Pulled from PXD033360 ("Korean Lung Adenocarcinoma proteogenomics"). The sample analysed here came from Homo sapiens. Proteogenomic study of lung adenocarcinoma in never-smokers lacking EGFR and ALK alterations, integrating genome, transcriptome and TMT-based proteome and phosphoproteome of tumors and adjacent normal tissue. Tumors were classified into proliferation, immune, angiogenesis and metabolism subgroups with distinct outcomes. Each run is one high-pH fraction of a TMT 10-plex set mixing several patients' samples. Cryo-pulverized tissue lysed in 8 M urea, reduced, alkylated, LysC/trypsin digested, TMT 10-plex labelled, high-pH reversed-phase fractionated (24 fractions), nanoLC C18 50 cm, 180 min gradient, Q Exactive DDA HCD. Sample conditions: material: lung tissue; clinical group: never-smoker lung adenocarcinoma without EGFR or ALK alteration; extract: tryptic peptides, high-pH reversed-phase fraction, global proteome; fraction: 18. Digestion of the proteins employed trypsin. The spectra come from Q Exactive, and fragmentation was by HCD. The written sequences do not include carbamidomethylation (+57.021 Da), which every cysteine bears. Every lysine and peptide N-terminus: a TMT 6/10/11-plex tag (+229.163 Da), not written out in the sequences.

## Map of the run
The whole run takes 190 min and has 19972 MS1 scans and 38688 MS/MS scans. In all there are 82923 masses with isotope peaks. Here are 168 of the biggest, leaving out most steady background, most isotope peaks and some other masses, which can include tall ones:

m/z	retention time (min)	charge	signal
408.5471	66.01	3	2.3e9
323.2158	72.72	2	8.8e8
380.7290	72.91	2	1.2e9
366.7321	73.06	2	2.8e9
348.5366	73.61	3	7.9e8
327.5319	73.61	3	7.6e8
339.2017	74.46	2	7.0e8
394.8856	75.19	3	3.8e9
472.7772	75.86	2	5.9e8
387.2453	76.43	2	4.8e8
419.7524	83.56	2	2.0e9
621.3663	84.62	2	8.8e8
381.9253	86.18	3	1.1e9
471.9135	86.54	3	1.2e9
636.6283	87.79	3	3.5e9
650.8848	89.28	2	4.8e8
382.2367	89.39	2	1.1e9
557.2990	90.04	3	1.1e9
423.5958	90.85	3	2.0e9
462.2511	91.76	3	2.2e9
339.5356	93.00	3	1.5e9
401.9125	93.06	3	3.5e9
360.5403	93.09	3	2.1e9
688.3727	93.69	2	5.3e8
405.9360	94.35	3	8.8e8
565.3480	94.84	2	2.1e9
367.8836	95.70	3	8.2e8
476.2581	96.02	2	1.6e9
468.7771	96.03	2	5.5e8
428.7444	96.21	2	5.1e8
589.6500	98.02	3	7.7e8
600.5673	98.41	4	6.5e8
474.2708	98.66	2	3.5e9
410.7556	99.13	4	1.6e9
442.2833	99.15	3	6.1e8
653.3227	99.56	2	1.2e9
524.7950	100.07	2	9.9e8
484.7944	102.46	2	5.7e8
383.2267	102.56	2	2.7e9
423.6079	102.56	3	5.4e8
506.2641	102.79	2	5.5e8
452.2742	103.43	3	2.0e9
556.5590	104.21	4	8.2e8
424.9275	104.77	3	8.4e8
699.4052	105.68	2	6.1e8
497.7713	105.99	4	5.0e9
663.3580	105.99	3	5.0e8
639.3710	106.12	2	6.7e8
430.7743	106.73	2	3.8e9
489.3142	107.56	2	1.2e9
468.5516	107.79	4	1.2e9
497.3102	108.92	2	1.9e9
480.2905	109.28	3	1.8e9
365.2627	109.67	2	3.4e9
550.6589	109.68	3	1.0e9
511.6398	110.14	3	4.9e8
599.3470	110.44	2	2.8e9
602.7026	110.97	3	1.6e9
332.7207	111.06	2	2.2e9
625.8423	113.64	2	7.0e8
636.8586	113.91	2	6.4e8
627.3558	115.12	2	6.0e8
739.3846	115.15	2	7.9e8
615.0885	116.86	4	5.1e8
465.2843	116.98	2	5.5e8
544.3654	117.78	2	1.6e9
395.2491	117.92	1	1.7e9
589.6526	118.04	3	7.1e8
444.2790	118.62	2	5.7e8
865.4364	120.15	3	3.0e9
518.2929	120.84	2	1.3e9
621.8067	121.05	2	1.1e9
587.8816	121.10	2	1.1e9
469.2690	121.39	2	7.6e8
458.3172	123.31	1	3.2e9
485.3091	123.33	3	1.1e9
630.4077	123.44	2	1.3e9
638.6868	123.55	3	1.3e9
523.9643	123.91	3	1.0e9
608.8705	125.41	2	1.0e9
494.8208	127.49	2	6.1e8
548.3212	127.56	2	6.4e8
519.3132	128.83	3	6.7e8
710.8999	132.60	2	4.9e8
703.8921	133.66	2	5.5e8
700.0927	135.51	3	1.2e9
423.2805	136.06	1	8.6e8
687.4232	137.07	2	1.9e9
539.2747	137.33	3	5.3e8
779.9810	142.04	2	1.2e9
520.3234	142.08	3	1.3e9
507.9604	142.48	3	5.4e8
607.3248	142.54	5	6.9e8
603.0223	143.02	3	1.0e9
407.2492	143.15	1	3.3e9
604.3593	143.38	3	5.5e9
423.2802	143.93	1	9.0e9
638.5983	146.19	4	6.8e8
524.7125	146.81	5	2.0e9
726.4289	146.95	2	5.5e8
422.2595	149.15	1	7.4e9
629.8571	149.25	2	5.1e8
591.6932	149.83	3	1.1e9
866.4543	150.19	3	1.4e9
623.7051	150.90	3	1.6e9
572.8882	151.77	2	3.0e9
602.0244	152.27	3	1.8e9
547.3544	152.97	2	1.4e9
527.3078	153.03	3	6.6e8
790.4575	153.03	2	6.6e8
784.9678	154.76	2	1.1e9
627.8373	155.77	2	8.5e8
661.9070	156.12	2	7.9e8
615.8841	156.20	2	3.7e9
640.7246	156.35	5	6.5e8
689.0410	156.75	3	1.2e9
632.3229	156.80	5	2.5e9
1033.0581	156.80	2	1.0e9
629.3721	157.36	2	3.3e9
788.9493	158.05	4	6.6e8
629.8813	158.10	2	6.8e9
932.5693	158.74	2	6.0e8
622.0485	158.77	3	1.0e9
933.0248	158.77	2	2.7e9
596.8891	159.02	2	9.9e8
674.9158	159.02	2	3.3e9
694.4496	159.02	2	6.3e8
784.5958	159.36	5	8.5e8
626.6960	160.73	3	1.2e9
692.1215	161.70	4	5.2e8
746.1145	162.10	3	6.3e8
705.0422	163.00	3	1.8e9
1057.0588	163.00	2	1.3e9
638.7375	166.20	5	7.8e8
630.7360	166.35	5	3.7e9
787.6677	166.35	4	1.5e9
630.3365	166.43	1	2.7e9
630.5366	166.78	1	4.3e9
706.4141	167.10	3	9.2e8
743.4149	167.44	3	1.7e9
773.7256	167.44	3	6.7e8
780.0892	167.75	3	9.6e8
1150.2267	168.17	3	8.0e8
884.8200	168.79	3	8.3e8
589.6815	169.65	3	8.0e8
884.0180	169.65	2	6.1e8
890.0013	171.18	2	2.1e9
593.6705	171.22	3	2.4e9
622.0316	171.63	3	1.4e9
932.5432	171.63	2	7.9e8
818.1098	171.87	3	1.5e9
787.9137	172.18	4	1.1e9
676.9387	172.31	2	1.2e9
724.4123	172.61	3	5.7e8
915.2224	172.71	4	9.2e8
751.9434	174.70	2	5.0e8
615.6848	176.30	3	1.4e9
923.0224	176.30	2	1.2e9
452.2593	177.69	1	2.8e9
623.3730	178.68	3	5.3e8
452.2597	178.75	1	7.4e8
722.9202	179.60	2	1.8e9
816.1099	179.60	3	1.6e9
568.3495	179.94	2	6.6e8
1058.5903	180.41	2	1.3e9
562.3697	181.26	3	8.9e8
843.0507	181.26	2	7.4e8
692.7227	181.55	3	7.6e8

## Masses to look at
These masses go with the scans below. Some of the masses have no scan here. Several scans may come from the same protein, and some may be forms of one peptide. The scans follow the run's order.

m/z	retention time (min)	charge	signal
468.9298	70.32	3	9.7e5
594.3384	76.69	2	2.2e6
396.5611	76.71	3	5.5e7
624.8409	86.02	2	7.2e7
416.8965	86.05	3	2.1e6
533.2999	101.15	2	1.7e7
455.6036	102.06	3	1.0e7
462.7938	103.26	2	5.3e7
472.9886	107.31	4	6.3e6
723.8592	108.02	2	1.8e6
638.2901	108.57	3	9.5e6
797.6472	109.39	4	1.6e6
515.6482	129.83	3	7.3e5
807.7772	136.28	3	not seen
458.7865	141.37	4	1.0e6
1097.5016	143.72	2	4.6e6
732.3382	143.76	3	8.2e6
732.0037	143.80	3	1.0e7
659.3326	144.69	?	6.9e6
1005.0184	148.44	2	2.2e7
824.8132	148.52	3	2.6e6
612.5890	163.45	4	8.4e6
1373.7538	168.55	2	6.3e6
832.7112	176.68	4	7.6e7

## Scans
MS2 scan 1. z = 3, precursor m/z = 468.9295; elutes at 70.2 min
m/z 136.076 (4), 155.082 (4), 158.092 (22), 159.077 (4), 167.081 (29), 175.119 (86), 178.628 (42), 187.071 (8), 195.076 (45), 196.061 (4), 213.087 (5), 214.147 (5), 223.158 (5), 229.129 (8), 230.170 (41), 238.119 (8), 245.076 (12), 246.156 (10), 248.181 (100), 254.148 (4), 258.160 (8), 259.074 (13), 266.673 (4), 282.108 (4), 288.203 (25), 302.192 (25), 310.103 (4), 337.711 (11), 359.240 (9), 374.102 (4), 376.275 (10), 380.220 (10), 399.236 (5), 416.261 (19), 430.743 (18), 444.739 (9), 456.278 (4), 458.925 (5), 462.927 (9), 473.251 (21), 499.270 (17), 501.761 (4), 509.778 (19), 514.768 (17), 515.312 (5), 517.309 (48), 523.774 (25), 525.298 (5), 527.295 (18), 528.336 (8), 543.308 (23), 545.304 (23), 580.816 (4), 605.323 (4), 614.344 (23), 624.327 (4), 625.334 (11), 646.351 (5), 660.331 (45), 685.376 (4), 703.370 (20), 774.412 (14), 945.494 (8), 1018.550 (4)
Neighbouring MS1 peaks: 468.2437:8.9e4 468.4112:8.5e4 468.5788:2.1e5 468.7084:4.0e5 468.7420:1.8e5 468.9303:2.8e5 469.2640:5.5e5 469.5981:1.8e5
What it could be:
#1 RSSAAGEGTLAR - secure
Protein: Latent-transforming growth factor beta-binding protein 2 (LTBP2, Q14767)
Fragment assignments:
ion	m/z
y(1)-17	158.09
y(1)	175.12
y(2)-17	229.13
whole tag	230.17
y(2)	246.16
y(3)	359.24
b(6)^2	380.22
b(7)^2	444.74
b(2)-17	456.28
precursor-18^3	462.93
b(8)^2	473.25
b(9)-18^2	514.77
y(5)	517.31
b(9)^2	523.77
b(3)-17	543.31
b(4)-17	614.34
y(6)	646.35
b(5)-17	685.38
y(7)	703.37
y(8)	774.41
b(8)	945.49

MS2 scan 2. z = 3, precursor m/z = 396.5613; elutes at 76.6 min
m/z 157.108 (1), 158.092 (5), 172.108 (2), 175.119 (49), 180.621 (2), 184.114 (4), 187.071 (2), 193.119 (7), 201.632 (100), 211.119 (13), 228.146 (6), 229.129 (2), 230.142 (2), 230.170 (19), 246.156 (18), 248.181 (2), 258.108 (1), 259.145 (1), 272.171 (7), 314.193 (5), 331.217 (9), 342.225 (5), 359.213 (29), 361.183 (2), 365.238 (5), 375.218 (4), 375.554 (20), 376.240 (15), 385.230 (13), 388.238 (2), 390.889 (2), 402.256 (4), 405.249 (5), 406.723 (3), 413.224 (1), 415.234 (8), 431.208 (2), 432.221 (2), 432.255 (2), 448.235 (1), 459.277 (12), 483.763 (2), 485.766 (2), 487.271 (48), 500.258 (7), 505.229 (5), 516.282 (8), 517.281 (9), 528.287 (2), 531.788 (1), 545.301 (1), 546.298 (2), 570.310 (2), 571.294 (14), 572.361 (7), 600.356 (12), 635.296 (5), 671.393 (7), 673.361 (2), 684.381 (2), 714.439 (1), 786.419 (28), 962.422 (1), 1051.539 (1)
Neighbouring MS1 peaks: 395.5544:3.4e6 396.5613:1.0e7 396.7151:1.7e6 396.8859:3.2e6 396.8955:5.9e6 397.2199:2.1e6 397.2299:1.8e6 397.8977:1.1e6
What it could be:
#1 EQLADARR - secure
Protein: DNA topoisomerase 1 (TOP1, P11387)
Fragment assignments:
ion	m/z
y(1)-18	157.11
y(1)-17	158.09
y(1)	175.12
int. AD	187.07
y(3)-17^2	193.12
y(3)^2	201.63
int. AR	228.15
whole tag	230.17
int. ADA	258.11
y(4)^2	259.15
y(2)-17	314.19
y(2)	331.22
b(1)	359.21
y(3)-17	385.23
precursor-17^3	390.89
y(3)	402.26
y(7)-17^2	406.72
y(7)^2	415.23
a(2)	459.28
b(2)	487.27
y(4)-17	500.26
y(4)	517.28
y(5)-18	570.31
y(5)-17	571.29
a(3)	572.36
b(3)	600.36
b(4)	671.39
y(6)-17	684.38
b(5)	786.42

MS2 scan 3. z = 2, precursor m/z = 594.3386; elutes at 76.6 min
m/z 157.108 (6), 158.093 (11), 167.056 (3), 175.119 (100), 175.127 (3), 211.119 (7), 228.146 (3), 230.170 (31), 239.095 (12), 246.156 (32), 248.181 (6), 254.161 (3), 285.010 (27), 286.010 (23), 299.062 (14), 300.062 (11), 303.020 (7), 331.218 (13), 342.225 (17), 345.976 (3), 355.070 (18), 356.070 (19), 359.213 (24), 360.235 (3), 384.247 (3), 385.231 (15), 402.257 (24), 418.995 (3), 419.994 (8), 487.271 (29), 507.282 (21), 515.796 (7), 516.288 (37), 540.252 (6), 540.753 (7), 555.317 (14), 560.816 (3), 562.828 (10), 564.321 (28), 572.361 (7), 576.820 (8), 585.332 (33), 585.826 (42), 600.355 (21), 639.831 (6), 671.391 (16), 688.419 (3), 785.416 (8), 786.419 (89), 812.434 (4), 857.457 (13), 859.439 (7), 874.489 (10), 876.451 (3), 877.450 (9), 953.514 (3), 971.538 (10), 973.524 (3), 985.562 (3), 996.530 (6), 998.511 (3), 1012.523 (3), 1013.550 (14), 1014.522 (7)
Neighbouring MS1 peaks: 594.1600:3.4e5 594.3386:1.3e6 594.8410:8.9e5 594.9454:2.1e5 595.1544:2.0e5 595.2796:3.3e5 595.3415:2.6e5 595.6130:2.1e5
The same neutral mass as scan 2, in a different charge state and at about the same time. The peaks in common include scan 2's b(1), b(2), b(3), b(4), b(5), y(1), y(2) and y(3).
What it could be:
#1 EQLADARR - secure
Protein: DNA topoisomerase 1 (TOP1, P11387)
Fragment assignments:
ion	m/z
y(1)-18	157.11
y(1)-17	158.09
y(1)	175.12
int. AR	228.15
whole tag	230.17
y(2)	331.22
b(1)	359.21
y(3)-18	384.25
y(3)-17	385.23
y(3)	402.26
b(2)	487.27
b(7)^2	507.28
a(3)	572.36
precursor-18^2	585.33
precursor-17^2	585.83
b(3)	600.36
b(4)	671.39
b(5)	786.42
y(7)-17	812.43
b(6)	857.46
a(7)	985.56
b(7)-17	996.53
b(7)	1013.55

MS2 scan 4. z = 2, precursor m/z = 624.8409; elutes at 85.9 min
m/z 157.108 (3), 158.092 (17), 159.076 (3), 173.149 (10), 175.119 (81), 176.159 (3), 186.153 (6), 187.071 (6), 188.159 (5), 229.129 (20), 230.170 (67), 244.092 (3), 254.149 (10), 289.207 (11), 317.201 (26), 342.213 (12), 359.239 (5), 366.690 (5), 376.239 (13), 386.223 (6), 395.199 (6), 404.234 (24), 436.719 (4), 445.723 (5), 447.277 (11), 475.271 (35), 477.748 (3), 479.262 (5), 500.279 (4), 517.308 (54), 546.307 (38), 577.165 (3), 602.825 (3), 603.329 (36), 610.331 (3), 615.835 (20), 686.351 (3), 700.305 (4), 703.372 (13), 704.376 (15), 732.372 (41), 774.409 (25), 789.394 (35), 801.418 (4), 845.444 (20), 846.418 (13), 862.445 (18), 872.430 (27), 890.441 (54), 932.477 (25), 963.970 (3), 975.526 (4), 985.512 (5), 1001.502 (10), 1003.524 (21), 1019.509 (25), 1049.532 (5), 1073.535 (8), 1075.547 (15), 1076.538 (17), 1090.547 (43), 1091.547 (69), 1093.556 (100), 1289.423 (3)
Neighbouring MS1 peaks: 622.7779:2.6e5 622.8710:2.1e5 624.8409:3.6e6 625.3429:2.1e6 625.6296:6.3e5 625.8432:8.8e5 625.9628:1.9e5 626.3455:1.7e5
Compared with scan 1, this peptide measures about 156.10 Da lighter. The peaks in common include that scan's y(1), y(3), y(5), y(7) and y(8). Moved by the same mass: that scan's b(8) to 789.39 (b(7) here).
What it could be:
#1 SSAAGEGTLAR - secure
Protein: Latent-transforming growth factor beta-binding protein 2 (LTBP2, Q14767)
Fragment assignments:
ion	m/z
y(1)-18	157.11
y(1)-17	158.09
int. SA	159.08
y(1)	175.12
int. GE	187.07
y(2)-17	229.13
whole tag	230.17
int. GEG	244.09
a(1)	289.21
b(1)	317.20
y(3)-17	342.21
y(3)	359.24
a(2)	376.24
b(2)-18	386.22
b(2)	404.23
a(3)	447.28
b(3)	475.27
y(5)-17	500.28
y(5)	517.31
b(4)	546.31
b(5)	603.33
precursor-18^2	615.84
y(7)-17	686.35
y(7)	703.37
a(6)	704.38
b(6)	732.37
y(8)	774.41
b(7)	789.39
y(9)	845.44
a(8)	862.45
b(8)-18	872.43
b(8)	890.44
y(10)	932.48
a(9)	975.53
b(9)-18	985.51
b(9)	1003.52

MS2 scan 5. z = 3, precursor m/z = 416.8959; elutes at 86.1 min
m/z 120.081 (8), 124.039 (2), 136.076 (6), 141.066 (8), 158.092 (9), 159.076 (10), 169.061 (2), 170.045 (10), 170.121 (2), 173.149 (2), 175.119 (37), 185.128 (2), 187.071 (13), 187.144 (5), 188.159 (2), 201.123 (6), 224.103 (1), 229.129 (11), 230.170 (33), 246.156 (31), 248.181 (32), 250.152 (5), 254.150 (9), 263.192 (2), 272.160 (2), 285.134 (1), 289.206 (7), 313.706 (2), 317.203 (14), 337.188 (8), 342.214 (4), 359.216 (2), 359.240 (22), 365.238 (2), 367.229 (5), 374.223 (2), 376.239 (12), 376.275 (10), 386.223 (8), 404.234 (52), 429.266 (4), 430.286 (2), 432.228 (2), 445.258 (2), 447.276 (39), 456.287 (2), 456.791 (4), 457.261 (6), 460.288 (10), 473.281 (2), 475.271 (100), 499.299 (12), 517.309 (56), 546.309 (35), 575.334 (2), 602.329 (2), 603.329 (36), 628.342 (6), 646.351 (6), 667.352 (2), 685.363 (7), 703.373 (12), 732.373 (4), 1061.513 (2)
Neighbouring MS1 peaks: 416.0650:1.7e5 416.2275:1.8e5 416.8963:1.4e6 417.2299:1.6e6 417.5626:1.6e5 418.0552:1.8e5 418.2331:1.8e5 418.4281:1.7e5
The same neutral mass as scan 4, at another charge and at about the same time. Recurring here: that scan's b(3), b(4), b(5), b(6), y(1), y(3), y(5) and y(7).
What it could be:
#1 SSAAGEGTLAR - secure
Protein: Latent-transforming growth factor beta-binding protein 2 (LTBP2, Q14767)
Fragment assignments:
ion	m/z
int. SA-18	141.07
y(1)-17	158.09
int. SA	159.08
int. GE-18	169.06
y(1)	175.12
int. LA	185.13
int. GE	187.07
y(2)-17	229.13
whole tag	230.17
y(2)	246.16
y(5)-18^2	250.15
int. GTL-18	254.15
int. GTL	272.16
a(1)	289.21
b(1)	317.20
y(3)-17	342.21
y(3)	359.24
a(2)	376.24
b(2)-18	386.22
b(2)	404.23
a(3)	447.28
b(3)-18	457.26
y(4)	460.29
b(3)	475.27
y(5)-18	499.30
y(5)	517.31
b(4)	546.31
a(5)	575.33
b(5)	603.33
y(6)-18	628.34
y(6)	646.35
y(7)-18	685.36
y(7)	703.37
b(6)	732.37

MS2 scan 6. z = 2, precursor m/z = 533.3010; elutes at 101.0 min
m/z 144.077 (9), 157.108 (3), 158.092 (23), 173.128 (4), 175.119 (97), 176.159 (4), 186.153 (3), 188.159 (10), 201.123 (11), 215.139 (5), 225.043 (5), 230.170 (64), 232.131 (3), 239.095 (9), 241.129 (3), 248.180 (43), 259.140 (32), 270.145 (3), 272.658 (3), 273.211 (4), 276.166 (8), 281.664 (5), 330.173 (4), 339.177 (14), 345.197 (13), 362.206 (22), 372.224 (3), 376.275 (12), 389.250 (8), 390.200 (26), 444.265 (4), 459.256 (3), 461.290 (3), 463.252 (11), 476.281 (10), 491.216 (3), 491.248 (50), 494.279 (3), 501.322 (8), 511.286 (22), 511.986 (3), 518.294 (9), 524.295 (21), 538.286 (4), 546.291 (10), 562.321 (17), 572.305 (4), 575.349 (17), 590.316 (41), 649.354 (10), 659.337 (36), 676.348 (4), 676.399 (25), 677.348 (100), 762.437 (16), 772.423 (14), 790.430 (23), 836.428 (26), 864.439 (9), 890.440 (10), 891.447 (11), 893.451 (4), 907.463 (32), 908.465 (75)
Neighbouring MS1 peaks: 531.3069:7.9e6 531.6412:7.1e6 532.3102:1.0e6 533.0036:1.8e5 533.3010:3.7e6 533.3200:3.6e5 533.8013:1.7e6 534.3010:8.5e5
What it could be:
#1 CTVSLTR - secure
Protein: SPATS2-like protein (SPATS2L, Q9NUQ6)
Fragment assignments:
ion	m/z
y(1)-18	157.11
y(1)-17	158.09
int. TV-28	173.13
y(1)	175.12
int. TV	201.12
int. LT	215.14
whole tag	230.17
y(2)-17	259.14
y(2)	276.17
a(1)	362.21
y(3)-17	372.22
y(3)	389.25
b(1)	390.20
y(4)-17	459.26
a(2)	463.25
y(4)	476.28
b(2)	491.25
precursor-18^2	524.30
a(3)	562.32
b(3)-18	572.31
y(5)	575.35
b(3)	590.32
a(4)	649.35
b(4)-18	659.34
y(6)	676.40
b(4)	677.35
a(5)	762.44
b(5)-18	772.42
b(5)	790.43

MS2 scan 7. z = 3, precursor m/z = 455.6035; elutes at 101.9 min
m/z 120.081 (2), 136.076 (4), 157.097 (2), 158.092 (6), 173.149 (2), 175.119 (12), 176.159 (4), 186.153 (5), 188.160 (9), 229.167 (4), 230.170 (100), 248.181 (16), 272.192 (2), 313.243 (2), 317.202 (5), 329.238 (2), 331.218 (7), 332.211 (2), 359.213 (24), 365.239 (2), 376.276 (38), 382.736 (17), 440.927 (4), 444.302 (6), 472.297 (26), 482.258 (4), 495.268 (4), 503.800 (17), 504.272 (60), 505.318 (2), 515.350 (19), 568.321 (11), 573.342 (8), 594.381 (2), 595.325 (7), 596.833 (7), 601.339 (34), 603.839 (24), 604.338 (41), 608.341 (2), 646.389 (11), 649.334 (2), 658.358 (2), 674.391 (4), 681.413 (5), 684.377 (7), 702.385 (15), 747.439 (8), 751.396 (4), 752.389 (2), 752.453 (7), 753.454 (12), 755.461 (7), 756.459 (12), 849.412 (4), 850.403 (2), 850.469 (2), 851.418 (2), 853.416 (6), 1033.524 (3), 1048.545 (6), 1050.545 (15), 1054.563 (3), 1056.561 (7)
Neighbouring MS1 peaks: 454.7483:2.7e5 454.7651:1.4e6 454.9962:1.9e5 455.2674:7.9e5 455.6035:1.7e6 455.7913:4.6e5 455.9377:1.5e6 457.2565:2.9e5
What it could be:
#1 ELETMRK - secure
Protein: Phosphatidylinositol transfer protein beta isoform (PITPNB, P48739)
Fragment assignments:
ion	m/z
whole tag	230.17
a(1)	331.22
y(3)^2	332.21
b(1)	359.21
y(1)	376.28
y(4)^2	382.74
a(2)	444.30
b(2)	472.30
b(6)^2	495.27
y(6)^2	503.80
y(2)-17	515.35
a(3)	573.34
b(3)	601.34
y(3)-17	646.39
a(4)	674.39
b(4)-18	684.38
b(4)	702.39
y(4)-17	747.44

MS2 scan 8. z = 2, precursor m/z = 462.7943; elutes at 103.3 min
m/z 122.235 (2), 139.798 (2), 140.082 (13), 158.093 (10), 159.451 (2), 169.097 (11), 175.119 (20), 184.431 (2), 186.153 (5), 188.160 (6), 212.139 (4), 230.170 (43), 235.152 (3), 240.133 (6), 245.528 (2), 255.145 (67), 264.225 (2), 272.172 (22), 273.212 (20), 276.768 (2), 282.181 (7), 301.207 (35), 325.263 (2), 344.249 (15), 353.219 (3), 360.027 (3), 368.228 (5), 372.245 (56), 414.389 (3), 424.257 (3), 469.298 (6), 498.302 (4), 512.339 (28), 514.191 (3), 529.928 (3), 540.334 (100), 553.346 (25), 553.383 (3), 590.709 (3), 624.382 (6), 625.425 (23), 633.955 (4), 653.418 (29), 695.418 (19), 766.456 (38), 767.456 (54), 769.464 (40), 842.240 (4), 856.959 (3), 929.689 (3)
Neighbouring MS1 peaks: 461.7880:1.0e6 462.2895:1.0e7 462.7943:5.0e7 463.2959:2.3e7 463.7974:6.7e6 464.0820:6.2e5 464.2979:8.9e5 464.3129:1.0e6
What it could be:
#1 AAPALPR - secure
Protein: Latent-transforming growth factor beta-binding protein 2 (LTBP2, Q14767)
Fragment assignments:
ion	m/z
y(1)-17	158.09
int. AP	169.10
y(1)	175.12
whole tag	230.17
int. APA	240.13
y(2)-17	255.15
y(2)	272.17
a(1)	273.21
int. PAL	282.18
b(1)	301.21
a(2)	344.25
int. APAL	353.22
y(3)-17	368.23
b(2)	372.25
b(3)	469.30
a(4)	512.34
b(4)	540.33
y(5)	553.35
y(6)	624.38
a(5)	625.43
b(5)	653.42

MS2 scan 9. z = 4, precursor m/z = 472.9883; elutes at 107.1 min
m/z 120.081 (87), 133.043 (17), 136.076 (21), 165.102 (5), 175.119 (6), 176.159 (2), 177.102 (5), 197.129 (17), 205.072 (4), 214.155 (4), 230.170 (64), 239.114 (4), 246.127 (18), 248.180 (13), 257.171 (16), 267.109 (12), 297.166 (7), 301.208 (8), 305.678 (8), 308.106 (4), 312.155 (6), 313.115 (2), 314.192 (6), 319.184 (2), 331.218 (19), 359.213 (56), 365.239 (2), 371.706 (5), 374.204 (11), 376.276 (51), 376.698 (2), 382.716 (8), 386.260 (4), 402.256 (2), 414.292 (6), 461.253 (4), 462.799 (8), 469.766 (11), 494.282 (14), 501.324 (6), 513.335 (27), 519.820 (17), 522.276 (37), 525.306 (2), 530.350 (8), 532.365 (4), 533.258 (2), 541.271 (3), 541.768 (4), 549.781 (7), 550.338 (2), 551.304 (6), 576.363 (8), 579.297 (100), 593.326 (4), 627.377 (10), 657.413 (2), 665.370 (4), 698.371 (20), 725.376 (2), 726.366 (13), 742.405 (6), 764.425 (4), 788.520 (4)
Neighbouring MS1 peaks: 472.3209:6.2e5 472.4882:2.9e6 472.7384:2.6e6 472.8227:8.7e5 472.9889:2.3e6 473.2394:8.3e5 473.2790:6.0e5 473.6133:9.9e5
What it could be:
#1 EYGFCIM[Oxidation]DNHK with an M+1 precursor - probable
Protein: DNA topoisomerase 1 (TOP1, P11387)
Fragment assignments:
ion	m/z
imm(F)	120.08
imm(C(cam))	133.04
imm(Y)	136.08
whole tag	230.17
y(2)^2	257.17
y(3)-17^2	305.68
int. FC	308.11
y(3)^2	314.19
a(1)	331.22
b(1)	359.21
y(4)^2	371.71
y(1)	376.28
a(2)	494.28
y(2)	513.34
b(2)	522.28
a(3)	551.30
b(3)	579.30
y(3)	627.38
a(4)	698.37
y(4)-17	725.38
b(4)	726.37
y(4)	742.41

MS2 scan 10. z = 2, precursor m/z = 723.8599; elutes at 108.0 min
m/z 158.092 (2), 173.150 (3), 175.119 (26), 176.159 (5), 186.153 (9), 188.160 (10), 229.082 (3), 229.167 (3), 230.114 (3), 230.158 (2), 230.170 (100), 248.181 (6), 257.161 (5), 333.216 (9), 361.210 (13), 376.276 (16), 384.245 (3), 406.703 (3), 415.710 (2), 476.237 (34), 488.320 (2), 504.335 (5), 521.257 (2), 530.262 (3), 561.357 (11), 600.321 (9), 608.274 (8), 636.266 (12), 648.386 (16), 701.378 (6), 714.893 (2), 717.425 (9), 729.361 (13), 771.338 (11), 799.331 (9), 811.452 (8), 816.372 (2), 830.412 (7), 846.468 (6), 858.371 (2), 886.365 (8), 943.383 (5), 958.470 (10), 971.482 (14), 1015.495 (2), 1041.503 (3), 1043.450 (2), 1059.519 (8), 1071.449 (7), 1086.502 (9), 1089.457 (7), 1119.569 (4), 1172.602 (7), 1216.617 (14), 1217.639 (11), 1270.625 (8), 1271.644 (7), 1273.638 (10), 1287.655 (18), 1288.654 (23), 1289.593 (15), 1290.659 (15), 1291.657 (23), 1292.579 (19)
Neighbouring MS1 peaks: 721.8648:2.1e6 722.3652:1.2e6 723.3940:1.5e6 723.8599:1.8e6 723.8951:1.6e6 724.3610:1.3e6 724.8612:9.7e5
What it could be:
#1 MDCYSGQK - secure
Protein: Latent-transforming growth factor beta-binding protein 2 (LTBP2, Q14767)
Fragment assignments:
ion	m/z
whole tag	230.17
a(1)	333.22
b(1)	361.21
y(1)	376.28
b(2)	476.24
y(2)	504.34
y(3)	561.36
a(3)	608.27
b(3)	636.27
y(4)	648.39
a(4)	771.34
b(4)	799.33
y(5)	811.45
a(5)	858.37
b(5)	886.37
b(6)	943.38
y(6)	971.48
a(7)	1043.45
b(7)	1071.45
y(7)	1086.50

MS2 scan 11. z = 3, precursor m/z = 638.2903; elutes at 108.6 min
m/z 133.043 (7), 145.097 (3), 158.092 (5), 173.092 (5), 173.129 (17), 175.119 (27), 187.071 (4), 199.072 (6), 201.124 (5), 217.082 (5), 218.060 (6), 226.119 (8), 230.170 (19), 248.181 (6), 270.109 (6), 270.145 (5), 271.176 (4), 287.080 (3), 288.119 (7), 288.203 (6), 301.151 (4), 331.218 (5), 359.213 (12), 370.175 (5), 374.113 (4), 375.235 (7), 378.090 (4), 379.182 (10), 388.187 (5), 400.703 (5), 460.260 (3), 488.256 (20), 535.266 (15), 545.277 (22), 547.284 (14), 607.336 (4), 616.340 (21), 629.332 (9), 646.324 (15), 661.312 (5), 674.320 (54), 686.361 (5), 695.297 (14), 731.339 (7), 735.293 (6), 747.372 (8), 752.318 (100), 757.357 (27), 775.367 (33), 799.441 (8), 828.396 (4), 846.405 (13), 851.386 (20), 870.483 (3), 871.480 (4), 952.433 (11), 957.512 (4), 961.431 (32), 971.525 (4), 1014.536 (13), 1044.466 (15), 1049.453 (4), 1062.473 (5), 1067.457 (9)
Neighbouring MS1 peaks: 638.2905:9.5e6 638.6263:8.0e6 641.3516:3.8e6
What it could be:
#1 EEGETADTVGCCSLR - secure
Protein: DNA topoisomerase 1 (TOP1, P11387)
Fragment assignments:
ion	m/z
imm(C(cam))	133.04
int. TA-28	145.10
y(1)-17	158.09
int. TA	173.09
int. TV-28	173.13
y(1)	175.12
int. EG	187.07
int. DT-18	199.07
int. TV	201.12
int. DT	217.08
int. GC	218.06
whole tag	230.17
int. GET-18	270.11
y(2)-17	271.18
int. GET	288.12
y(2)	288.20
a(1)	331.22
b(1)	359.21
y(3)	375.24
int. GCC	378.09
a(2)	460.26
b(2)	488.26
y(4)	535.27
b(3)	545.28
a(4)	646.32
b(4)	674.32
y(5)	695.30
y(6)-17	735.29
a(5)	747.37
y(6)	752.32
b(5)-18	757.36
b(5)	775.37
b(6)-18	828.40
b(6)	846.41
y(7)	851.39
y(8)	952.43
b(7)	961.43
b(8)-18	1044.47
y(9)-18	1049.45
b(8)	1062.47
y(9)	1067.46

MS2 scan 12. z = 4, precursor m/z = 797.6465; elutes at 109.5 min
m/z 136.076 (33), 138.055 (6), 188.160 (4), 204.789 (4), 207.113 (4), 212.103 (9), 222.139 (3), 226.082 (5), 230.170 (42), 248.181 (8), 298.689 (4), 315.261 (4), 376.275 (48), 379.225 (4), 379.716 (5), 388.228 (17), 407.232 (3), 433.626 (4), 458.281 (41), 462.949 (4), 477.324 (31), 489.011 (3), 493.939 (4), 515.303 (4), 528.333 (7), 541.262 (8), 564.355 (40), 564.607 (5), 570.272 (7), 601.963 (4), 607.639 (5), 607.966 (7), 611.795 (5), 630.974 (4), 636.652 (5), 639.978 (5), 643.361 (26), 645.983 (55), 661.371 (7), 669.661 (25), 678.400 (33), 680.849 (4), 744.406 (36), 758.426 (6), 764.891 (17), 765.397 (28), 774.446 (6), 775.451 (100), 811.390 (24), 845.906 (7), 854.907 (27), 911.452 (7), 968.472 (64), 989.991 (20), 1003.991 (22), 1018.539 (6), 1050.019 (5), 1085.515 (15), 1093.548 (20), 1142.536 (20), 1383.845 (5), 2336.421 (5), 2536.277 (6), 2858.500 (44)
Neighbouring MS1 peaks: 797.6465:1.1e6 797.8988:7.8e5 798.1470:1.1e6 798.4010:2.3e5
What it could be:
#1 LDGQTPHDERQDSINAYNEPNSTK - secure
Protein: SWI/SNF-related matrix-associated actin-dependent regulator of chromatin subfamily A member 5 (SMARCA5, O60264)
Fragment assignments:
ion	m/z
imm(Y)	136.08
int. PN	212.10
whole tag	230.17
a(1)	315.26
y(1)	376.28
y(5)-18^2	379.23
y(5)-17^2	379.72
y(5)^2	388.23
b(2)	458.28
y(2)	477.32
b(3)	515.30
b(12)^3	541.26
y(3)	564.36
b(13)^3	570.27
b(14)^3	607.97
b(9)^2	611.80
b(4)	643.36
b(15)^3	645.98
y(4)-17	661.37
b(16)^3	669.66
y(4)	678.40
b(10)-18^2	680.85
b(5)	744.41
y(5)-17	758.43
y(5)	775.45
b(12)^2	811.39
b(13)-18^2	845.91
b(13)^2	854.91
b(14)^2	911.45
b(15)^2	968.47
b(16)^2	1003.99
y(7)	1018.54
b(17)^2	1085.52
b(8)	1093.55
b(18)^2	1142.54

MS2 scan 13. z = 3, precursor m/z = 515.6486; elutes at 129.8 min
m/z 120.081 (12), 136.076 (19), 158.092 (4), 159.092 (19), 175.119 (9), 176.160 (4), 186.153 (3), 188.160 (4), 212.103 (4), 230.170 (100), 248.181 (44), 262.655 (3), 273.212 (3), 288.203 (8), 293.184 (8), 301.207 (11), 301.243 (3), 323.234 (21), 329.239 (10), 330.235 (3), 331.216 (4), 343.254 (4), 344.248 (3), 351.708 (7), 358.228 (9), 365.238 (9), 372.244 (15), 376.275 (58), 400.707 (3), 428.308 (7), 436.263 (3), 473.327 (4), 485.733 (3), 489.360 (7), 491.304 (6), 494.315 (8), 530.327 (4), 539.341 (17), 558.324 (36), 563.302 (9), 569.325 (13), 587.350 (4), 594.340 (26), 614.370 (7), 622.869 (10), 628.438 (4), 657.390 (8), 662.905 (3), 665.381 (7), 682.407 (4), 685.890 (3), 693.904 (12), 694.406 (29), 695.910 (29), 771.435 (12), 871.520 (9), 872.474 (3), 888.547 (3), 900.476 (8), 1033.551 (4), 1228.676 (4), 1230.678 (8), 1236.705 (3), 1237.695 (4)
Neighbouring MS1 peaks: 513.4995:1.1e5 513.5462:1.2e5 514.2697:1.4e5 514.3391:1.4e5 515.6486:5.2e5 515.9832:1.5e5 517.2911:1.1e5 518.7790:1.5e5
What it could be:
#1 AAWVNEIRK - secure
Protein: Guanine nucleotide exchange factor DBS (MCF2L, O15068)
Fragment assignments:
ion	m/z
imm(W)	159.09
whole tag	230.17
a(1)	273.21
b(1)	301.21
y(3)^2	323.23
a(2)	344.25
b(2)	372.24
y(1)	376.28
y(5)-17^2	436.26
y(6)^2	494.32
a(3)	530.33
b(3)	558.32
y(7)^2	587.35
y(8)^2	622.87
y(3)-17	628.44
b(4)	657.39
b(5)	771.44
y(5)-17	871.52
y(5)	888.55
b(6)	900.48

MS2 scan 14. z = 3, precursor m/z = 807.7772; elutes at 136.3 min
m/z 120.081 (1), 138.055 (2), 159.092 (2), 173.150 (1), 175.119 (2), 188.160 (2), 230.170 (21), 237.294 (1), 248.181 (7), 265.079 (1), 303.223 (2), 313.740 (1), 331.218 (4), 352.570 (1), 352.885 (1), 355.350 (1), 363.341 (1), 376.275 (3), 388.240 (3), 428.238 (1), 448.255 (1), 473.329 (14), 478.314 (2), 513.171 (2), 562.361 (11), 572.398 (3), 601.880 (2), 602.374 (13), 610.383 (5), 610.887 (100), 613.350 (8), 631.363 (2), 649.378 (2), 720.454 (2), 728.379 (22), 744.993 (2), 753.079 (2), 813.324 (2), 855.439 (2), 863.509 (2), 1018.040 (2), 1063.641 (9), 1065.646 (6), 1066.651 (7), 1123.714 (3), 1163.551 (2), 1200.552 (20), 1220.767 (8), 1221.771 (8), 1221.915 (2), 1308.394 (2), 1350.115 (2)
What it could be:
#1 TGPQN[Deamidated]GWNDPPALNRVPK with an M+1 precursor - probable
Protein: Protein transport protein Sec31A (SEC31A, O94979)
Fragment assignments:
ion	m/z
imm(W)	159.09
whole tag	230.17
a(1)	303.22
b(1)	331.22
y(1)	376.28
b(2)	388.24
y(2)	473.33
y(6)^2	478.31
y(8)^2	562.36
y(3)	572.40
y(9)-17^2	602.37
y(9)^2	610.89
b(4)	613.35
int. PPALNR	649.38
b(5)	728.38
y(8)	1123.71
b(9)	1200.55
y(9)	1220.77
y(9)+i	1221.77

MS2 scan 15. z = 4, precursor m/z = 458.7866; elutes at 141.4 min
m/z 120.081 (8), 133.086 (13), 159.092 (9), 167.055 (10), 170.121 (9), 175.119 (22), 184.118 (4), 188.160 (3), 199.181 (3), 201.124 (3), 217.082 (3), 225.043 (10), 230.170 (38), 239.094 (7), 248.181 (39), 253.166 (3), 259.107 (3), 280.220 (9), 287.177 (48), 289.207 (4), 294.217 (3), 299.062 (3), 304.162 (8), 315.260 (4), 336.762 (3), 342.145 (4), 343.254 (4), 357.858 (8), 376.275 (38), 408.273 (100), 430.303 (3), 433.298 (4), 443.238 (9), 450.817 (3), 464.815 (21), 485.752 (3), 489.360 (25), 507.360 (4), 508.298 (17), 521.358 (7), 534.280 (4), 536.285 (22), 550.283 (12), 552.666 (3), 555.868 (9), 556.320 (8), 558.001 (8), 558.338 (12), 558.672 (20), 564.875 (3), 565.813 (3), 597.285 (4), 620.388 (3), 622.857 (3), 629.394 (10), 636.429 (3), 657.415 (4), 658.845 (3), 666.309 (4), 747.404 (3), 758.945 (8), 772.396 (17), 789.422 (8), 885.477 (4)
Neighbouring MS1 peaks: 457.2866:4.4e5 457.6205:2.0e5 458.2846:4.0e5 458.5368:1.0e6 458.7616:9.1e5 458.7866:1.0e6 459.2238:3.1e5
What it could be:
#1 KLDLISELRER with an M+2 precursor - secure
Protein: WASH complex subunit 4 (WASHC4, Q2M389)
Fragment assignments:
ion	m/z
y(1)	175.12
int. IS	201.12
int. SE	217.08
whole tag	230.17
y(4)^2	287.18
b(1)^2	294.22
y(2)	304.16
b(3)^2	408.27
y(3)-17	443.24
b(4)^2	464.82
y(8)^2	508.30
b(5)^2	521.36
b(6)-18^2	555.87
y(4)-17	556.32
b(6)^2	564.88
y(9)^2	565.81
b(7)-18^2	620.39
b(7)^2	629.39
y(6)-17	772.40
y(6)	789.42
y(7)-17	885.48

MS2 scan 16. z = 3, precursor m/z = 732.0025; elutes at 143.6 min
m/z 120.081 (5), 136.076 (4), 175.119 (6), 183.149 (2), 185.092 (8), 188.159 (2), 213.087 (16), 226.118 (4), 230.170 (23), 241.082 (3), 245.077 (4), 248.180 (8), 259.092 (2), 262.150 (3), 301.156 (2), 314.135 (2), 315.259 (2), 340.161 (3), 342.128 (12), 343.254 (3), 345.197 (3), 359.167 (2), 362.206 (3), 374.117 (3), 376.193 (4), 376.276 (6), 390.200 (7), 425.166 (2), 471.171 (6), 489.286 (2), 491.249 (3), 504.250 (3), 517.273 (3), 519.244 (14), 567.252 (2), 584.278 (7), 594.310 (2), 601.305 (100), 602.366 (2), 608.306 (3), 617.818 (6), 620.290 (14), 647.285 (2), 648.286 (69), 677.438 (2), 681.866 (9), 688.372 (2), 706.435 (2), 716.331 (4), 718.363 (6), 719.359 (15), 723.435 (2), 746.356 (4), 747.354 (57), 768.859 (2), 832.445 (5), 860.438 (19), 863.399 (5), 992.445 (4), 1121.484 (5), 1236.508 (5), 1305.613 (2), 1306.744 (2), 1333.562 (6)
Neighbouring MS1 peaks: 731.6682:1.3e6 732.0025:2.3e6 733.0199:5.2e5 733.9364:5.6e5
What it could be:
#1 CEEVIPDEEFDPQNSR with an M+1 precursor - secure
Protein: Latent-transforming growth factor beta-binding protein 2 (LTBP2, Q14767)
Fragment assignments:
ion	m/z
imm(F)	120.08
y(1)	175.12
int. PD-28	185.09
int. PD	213.09
int. PQ	226.12
whole tag	230.17
int. EE-18	241.08
int. DE	245.08
int. EE	259.09
y(2)	262.15
y(5)^2	301.16
int. PQN	340.16
int. PDE	342.13
y(3)-17	359.17
a(1)	362.21
int. DEE	374.12
y(3)	376.19
b(1)	390.20
int. PDEE	471.17
a(2)	491.25
y(4)	504.25
b(2)	519.24
y(5)-17	584.28
y(5)	601.31
a(3)	620.29
b(3)	648.29
y(6)	716.33
a(4)	719.36
b(4)	747.35
a(5)	832.45
b(5)	860.44
y(7)	863.40
y(8)	992.45
y(9)	1121.48
y(10)	1236.51
y(11)	1333.56

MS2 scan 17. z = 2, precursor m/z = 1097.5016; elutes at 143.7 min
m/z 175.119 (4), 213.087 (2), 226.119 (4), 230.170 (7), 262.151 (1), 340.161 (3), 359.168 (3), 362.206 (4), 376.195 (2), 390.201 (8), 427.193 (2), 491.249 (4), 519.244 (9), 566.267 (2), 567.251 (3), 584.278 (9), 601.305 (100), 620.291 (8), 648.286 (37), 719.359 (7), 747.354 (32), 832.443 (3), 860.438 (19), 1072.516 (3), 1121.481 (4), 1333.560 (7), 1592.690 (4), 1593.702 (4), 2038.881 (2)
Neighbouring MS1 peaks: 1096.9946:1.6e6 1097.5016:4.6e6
What it could be:
#1 CEEVIPDEEFDPQNSR with an M+1 precursor - secure
Protein: Latent-transforming growth factor beta-binding protein 2 (LTBP2, Q14767)
Fragment assignments:
ion	m/z
y(1)	175.12
int. PD	213.09
int. PQ	226.12
whole tag	230.17
y(2)	262.15
int. PQN	340.16
y(3)-17	359.17
a(1)	362.21
y(3)	376.20
b(1)	390.20
int. PQNS	427.19
a(2)	491.25
b(2)	519.24
y(5)-17	584.28
y(5)	601.31
a(3)	620.29
b(3)	648.29
a(4)	719.36
b(4)	747.35
a(5)	832.44
b(5)	860.44
b(7)	1072.52
y(9)	1121.48
y(11)	1333.56
b(11)	1592.69
b(11)+i	1593.70

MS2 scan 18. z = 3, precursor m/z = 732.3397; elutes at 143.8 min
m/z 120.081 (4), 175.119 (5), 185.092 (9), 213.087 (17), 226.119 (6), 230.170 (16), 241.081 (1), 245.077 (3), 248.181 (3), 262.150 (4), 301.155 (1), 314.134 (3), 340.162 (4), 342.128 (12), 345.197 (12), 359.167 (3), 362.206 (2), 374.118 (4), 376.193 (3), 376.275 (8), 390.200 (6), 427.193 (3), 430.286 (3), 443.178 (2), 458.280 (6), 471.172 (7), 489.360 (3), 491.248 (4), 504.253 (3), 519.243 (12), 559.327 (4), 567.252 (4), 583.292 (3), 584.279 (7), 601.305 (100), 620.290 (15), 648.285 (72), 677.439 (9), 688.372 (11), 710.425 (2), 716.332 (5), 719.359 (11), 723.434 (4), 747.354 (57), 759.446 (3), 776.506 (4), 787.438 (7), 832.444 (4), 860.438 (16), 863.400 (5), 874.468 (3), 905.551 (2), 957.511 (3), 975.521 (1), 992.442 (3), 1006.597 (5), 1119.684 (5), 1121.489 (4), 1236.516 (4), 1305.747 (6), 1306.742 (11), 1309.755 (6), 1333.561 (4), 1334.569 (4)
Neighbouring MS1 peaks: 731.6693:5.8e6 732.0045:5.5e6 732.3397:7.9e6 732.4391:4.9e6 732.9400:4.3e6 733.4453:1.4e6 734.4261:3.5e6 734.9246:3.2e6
What it could be:
#1 CEEVIPDEEFDPQNSR with an M+2 precursor - secure
Protein: Latent-transforming growth factor beta-binding protein 2 (LTBP2, Q14767)
Fragment assignments:
ion	m/z
imm(F)	120.08
y(1)	175.12
int. PD-28	185.09
int. PD	213.09
int. PQ	226.12
whole tag	230.17
int. DE	245.08
y(2)	262.15
y(5)^2	301.16
int. PQN	340.16
int. PDE	342.13
y(3)-17	359.17
a(1)	362.21
int. DEE	374.12
y(3)	376.19
b(1)	390.20
int. PQNS	427.19
int. PDEE	471.17
a(2)	491.25
y(4)	504.25
b(2)	519.24
y(5)-18	583.29
y(5)-17	584.28
y(5)	601.31
a(3)	620.29
b(3)	648.29
y(6)	716.33
a(4)	719.36
b(4)	747.35
a(5)	832.44
b(5)	860.44
y(7)	863.40
y(8)	992.44
y(9)	1121.49
y(10)	1236.52
y(11)	1333.56
y(11)+i	1334.57

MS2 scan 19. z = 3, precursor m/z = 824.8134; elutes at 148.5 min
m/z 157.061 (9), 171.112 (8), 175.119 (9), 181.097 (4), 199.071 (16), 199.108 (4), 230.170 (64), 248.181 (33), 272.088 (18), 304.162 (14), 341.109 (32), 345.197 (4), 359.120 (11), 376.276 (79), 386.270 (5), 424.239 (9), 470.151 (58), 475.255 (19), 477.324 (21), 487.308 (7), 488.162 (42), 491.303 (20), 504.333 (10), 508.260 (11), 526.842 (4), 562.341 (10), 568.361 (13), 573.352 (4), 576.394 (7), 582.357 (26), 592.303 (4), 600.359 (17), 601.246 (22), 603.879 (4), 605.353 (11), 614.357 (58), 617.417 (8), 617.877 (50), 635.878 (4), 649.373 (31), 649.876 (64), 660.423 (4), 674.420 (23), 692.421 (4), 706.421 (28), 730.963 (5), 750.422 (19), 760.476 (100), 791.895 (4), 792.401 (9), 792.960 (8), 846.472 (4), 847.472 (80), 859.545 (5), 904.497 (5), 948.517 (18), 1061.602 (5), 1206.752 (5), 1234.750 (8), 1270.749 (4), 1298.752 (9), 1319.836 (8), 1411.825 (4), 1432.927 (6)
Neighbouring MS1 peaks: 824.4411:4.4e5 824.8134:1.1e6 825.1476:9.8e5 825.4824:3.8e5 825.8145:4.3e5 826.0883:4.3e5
What it could be:
#1 RPLM[Oxidation]VLGSQALLTPTSADK - secure
Protein: 2-hydroxyacyl-CoA lyase 2 (ILVBL, A1L0T0)
Fragment assignments:
ion	m/z
whole tag	230.17
y(1)	376.28
b(1)	386.27
y(6)^2	424.24
y(2)	491.30
y(3)	562.34
b(9)-18^2	605.35
b(9)^2	614.36
y(4)	649.37
b(10)^2	649.88
b(11)^2	706.42
y(5)	750.42
y(6)	847.47
y(7)	948.52
y(8)	1061.60
b(10)-64	1234.75
a(10)	1270.75
b(10)	1298.75
b(11)	1411.83

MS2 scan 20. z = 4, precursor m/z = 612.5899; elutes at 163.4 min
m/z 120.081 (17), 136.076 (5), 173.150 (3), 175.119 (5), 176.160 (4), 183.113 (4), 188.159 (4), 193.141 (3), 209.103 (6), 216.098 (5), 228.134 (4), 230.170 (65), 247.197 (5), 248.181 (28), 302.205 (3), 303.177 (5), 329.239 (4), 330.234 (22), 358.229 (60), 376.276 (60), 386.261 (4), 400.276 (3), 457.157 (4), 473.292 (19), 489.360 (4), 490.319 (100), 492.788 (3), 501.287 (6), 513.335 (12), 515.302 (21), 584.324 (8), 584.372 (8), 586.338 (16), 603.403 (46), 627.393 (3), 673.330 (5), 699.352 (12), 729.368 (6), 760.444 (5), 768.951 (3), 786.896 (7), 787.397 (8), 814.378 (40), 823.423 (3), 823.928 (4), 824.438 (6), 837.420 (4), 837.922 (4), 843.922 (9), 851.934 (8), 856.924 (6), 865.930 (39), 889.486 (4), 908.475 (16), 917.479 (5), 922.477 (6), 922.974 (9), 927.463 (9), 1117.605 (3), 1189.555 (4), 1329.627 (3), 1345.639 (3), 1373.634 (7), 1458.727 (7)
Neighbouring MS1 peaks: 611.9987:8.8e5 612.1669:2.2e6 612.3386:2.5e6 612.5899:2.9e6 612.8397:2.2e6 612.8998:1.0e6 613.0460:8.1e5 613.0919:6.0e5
What it could be:
#1 QPEDDLFDRLNTGILNK with an M+1 precursor - secure
Protein: DNA topoisomerase 1 (TOP1, P11387)
Fragment assignments:
ion	m/z
imm(F)	120.08
int. NT	216.10
int. LN	228.13
whole tag	230.17
y(3)^2	302.21
a(1)	330.23
b(1)	358.23
y(1)	376.28
int. PEDD	457.16
y(2)-17	473.29
y(2)	490.32
b(3)	584.32
y(3)	603.40
b(9)^2	673.33
b(4)	699.35
y(11)^2	760.44
b(11)^2	786.90
b(11)^2+i	787.40
b(5)	814.38
b(12)^2	837.42
b(12)^2+i	837.92
b(13)-18^2	856.92
b(13)^2	865.93
b(14)^2	922.48
b(14)^2+i	922.97
b(6)	927.46
b(8)	1189.56

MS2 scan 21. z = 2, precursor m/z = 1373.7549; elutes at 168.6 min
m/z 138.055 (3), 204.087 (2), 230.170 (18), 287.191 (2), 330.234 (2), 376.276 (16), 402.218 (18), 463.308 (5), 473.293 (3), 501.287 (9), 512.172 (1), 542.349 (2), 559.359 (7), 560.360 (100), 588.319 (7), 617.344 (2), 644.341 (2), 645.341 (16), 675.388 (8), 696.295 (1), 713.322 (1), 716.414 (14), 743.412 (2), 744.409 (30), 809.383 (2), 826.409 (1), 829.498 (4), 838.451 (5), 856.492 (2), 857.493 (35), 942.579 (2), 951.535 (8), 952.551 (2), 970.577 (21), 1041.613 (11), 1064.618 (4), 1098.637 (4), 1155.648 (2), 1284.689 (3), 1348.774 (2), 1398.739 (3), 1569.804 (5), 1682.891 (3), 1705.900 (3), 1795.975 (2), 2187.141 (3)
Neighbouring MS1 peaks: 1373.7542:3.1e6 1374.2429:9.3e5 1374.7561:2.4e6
What it could be:
#1 GDVSGVLIAGGENGNIILYDPSK - secure
Protein: Protein transport protein Sec31A (SEC31A, O94979)
Fragment assignments:
ion	m/z
whole tag	230.17
b(1)	287.19
y(1)	376.28
b(2)	402.22
y(2)	463.31
a(3)	473.29
b(3)	501.29
y(3)-18	542.35
y(3)	560.36
b(4)	588.32
a(5)	617.34
b(5)	645.34
y(4)	675.39
a(6)	716.41
b(6)	744.41
a(7)	829.50
y(5)	838.45
b(7)	857.49
a(8)	942.58
y(6)	951.54
b(8)	970.58
b(9)	1041.61
y(7)	1064.62
b(10)	1098.64
b(11)	1155.65
b(12)	1284.69
y(10)	1348.77
b(13)	1398.74
b(15)	1569.80
b(16)	1682.89
y(14)	1705.90
b(17)	1795.98
b(20)	2187.14

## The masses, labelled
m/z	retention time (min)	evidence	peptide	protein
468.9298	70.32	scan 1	RSSAAGEGTLAR	LTBP2
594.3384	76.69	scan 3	EQLADARR	TOP1
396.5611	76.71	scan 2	EQLADARR	TOP1
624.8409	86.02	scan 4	SSAAGEGTLAR	LTBP2
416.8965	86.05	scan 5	SSAAGEGTLAR	LTBP2
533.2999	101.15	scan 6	CTVSLTR	SPATS2L
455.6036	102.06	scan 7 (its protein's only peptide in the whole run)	ELETMRK	PITPNB (rests on one peptide)
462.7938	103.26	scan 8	AAPALPR	LTBP2
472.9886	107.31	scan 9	EYGFCIM[Oxidation]DNHK with an M+1 precursor	TOP1
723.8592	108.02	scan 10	MDCYSGQK	LTBP2
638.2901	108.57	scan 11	EEGETADTVGCCSLR	TOP1
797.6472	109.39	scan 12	LDGQTPHDERQDSINAYNEPNSTK	SMARCA5
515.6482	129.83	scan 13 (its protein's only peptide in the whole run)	AAWVNEIRK	MCF2L (rests on one peptide)
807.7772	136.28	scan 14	TGPQN[Deamidated]GWNDPPALNRVPK with an M+1 precursor	SEC31A
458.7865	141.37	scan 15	KLDLISELRER with an M+2 precursor	WASHC4
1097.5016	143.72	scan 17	CEEVIPDEEFDPQNSR with an M+1 precursor	LTBP2
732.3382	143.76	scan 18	CEEVIPDEEFDPQNSR with an M+2 precursor	LTBP2
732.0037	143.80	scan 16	CEEVIPDEEFDPQNSR with an M+1 precursor	LTBP2
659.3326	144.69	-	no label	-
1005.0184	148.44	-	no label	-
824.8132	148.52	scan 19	RPLM[Oxidation]VLGSQALLTPTSADK	ILVBL
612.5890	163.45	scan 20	QPEDDLFDRLNTGILNK with an M+1 precursor	TOP1
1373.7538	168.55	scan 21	GDVSGVLIAGGENGNIILYDPSK	SEC31A
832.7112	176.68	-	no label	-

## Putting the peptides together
- Scans 1, 4, 5, 8, 10, 16, 17 and 18: 5 peptides of Latent-transforming growth factor beta-binding protein 2 (LTBP2, Q14767). These scans cover residues 138-144, 218-233, 248-259 and 1411-1418 of its 1821 residues.
- Scans 2, 3, 9, 11 and 20: 4 peptides of DNA topoisomerase 1 (TOP1, P11387). These scans cover residues 337-347, 494-508, 559-575 and 656-663 of its 765 residues.
- Scans 14 and 21: 2 peptides of Protein transport protein Sec31A (SEC31A, O94979). These scans cover residues 83-105 and 989-1006 of its 1220 residues.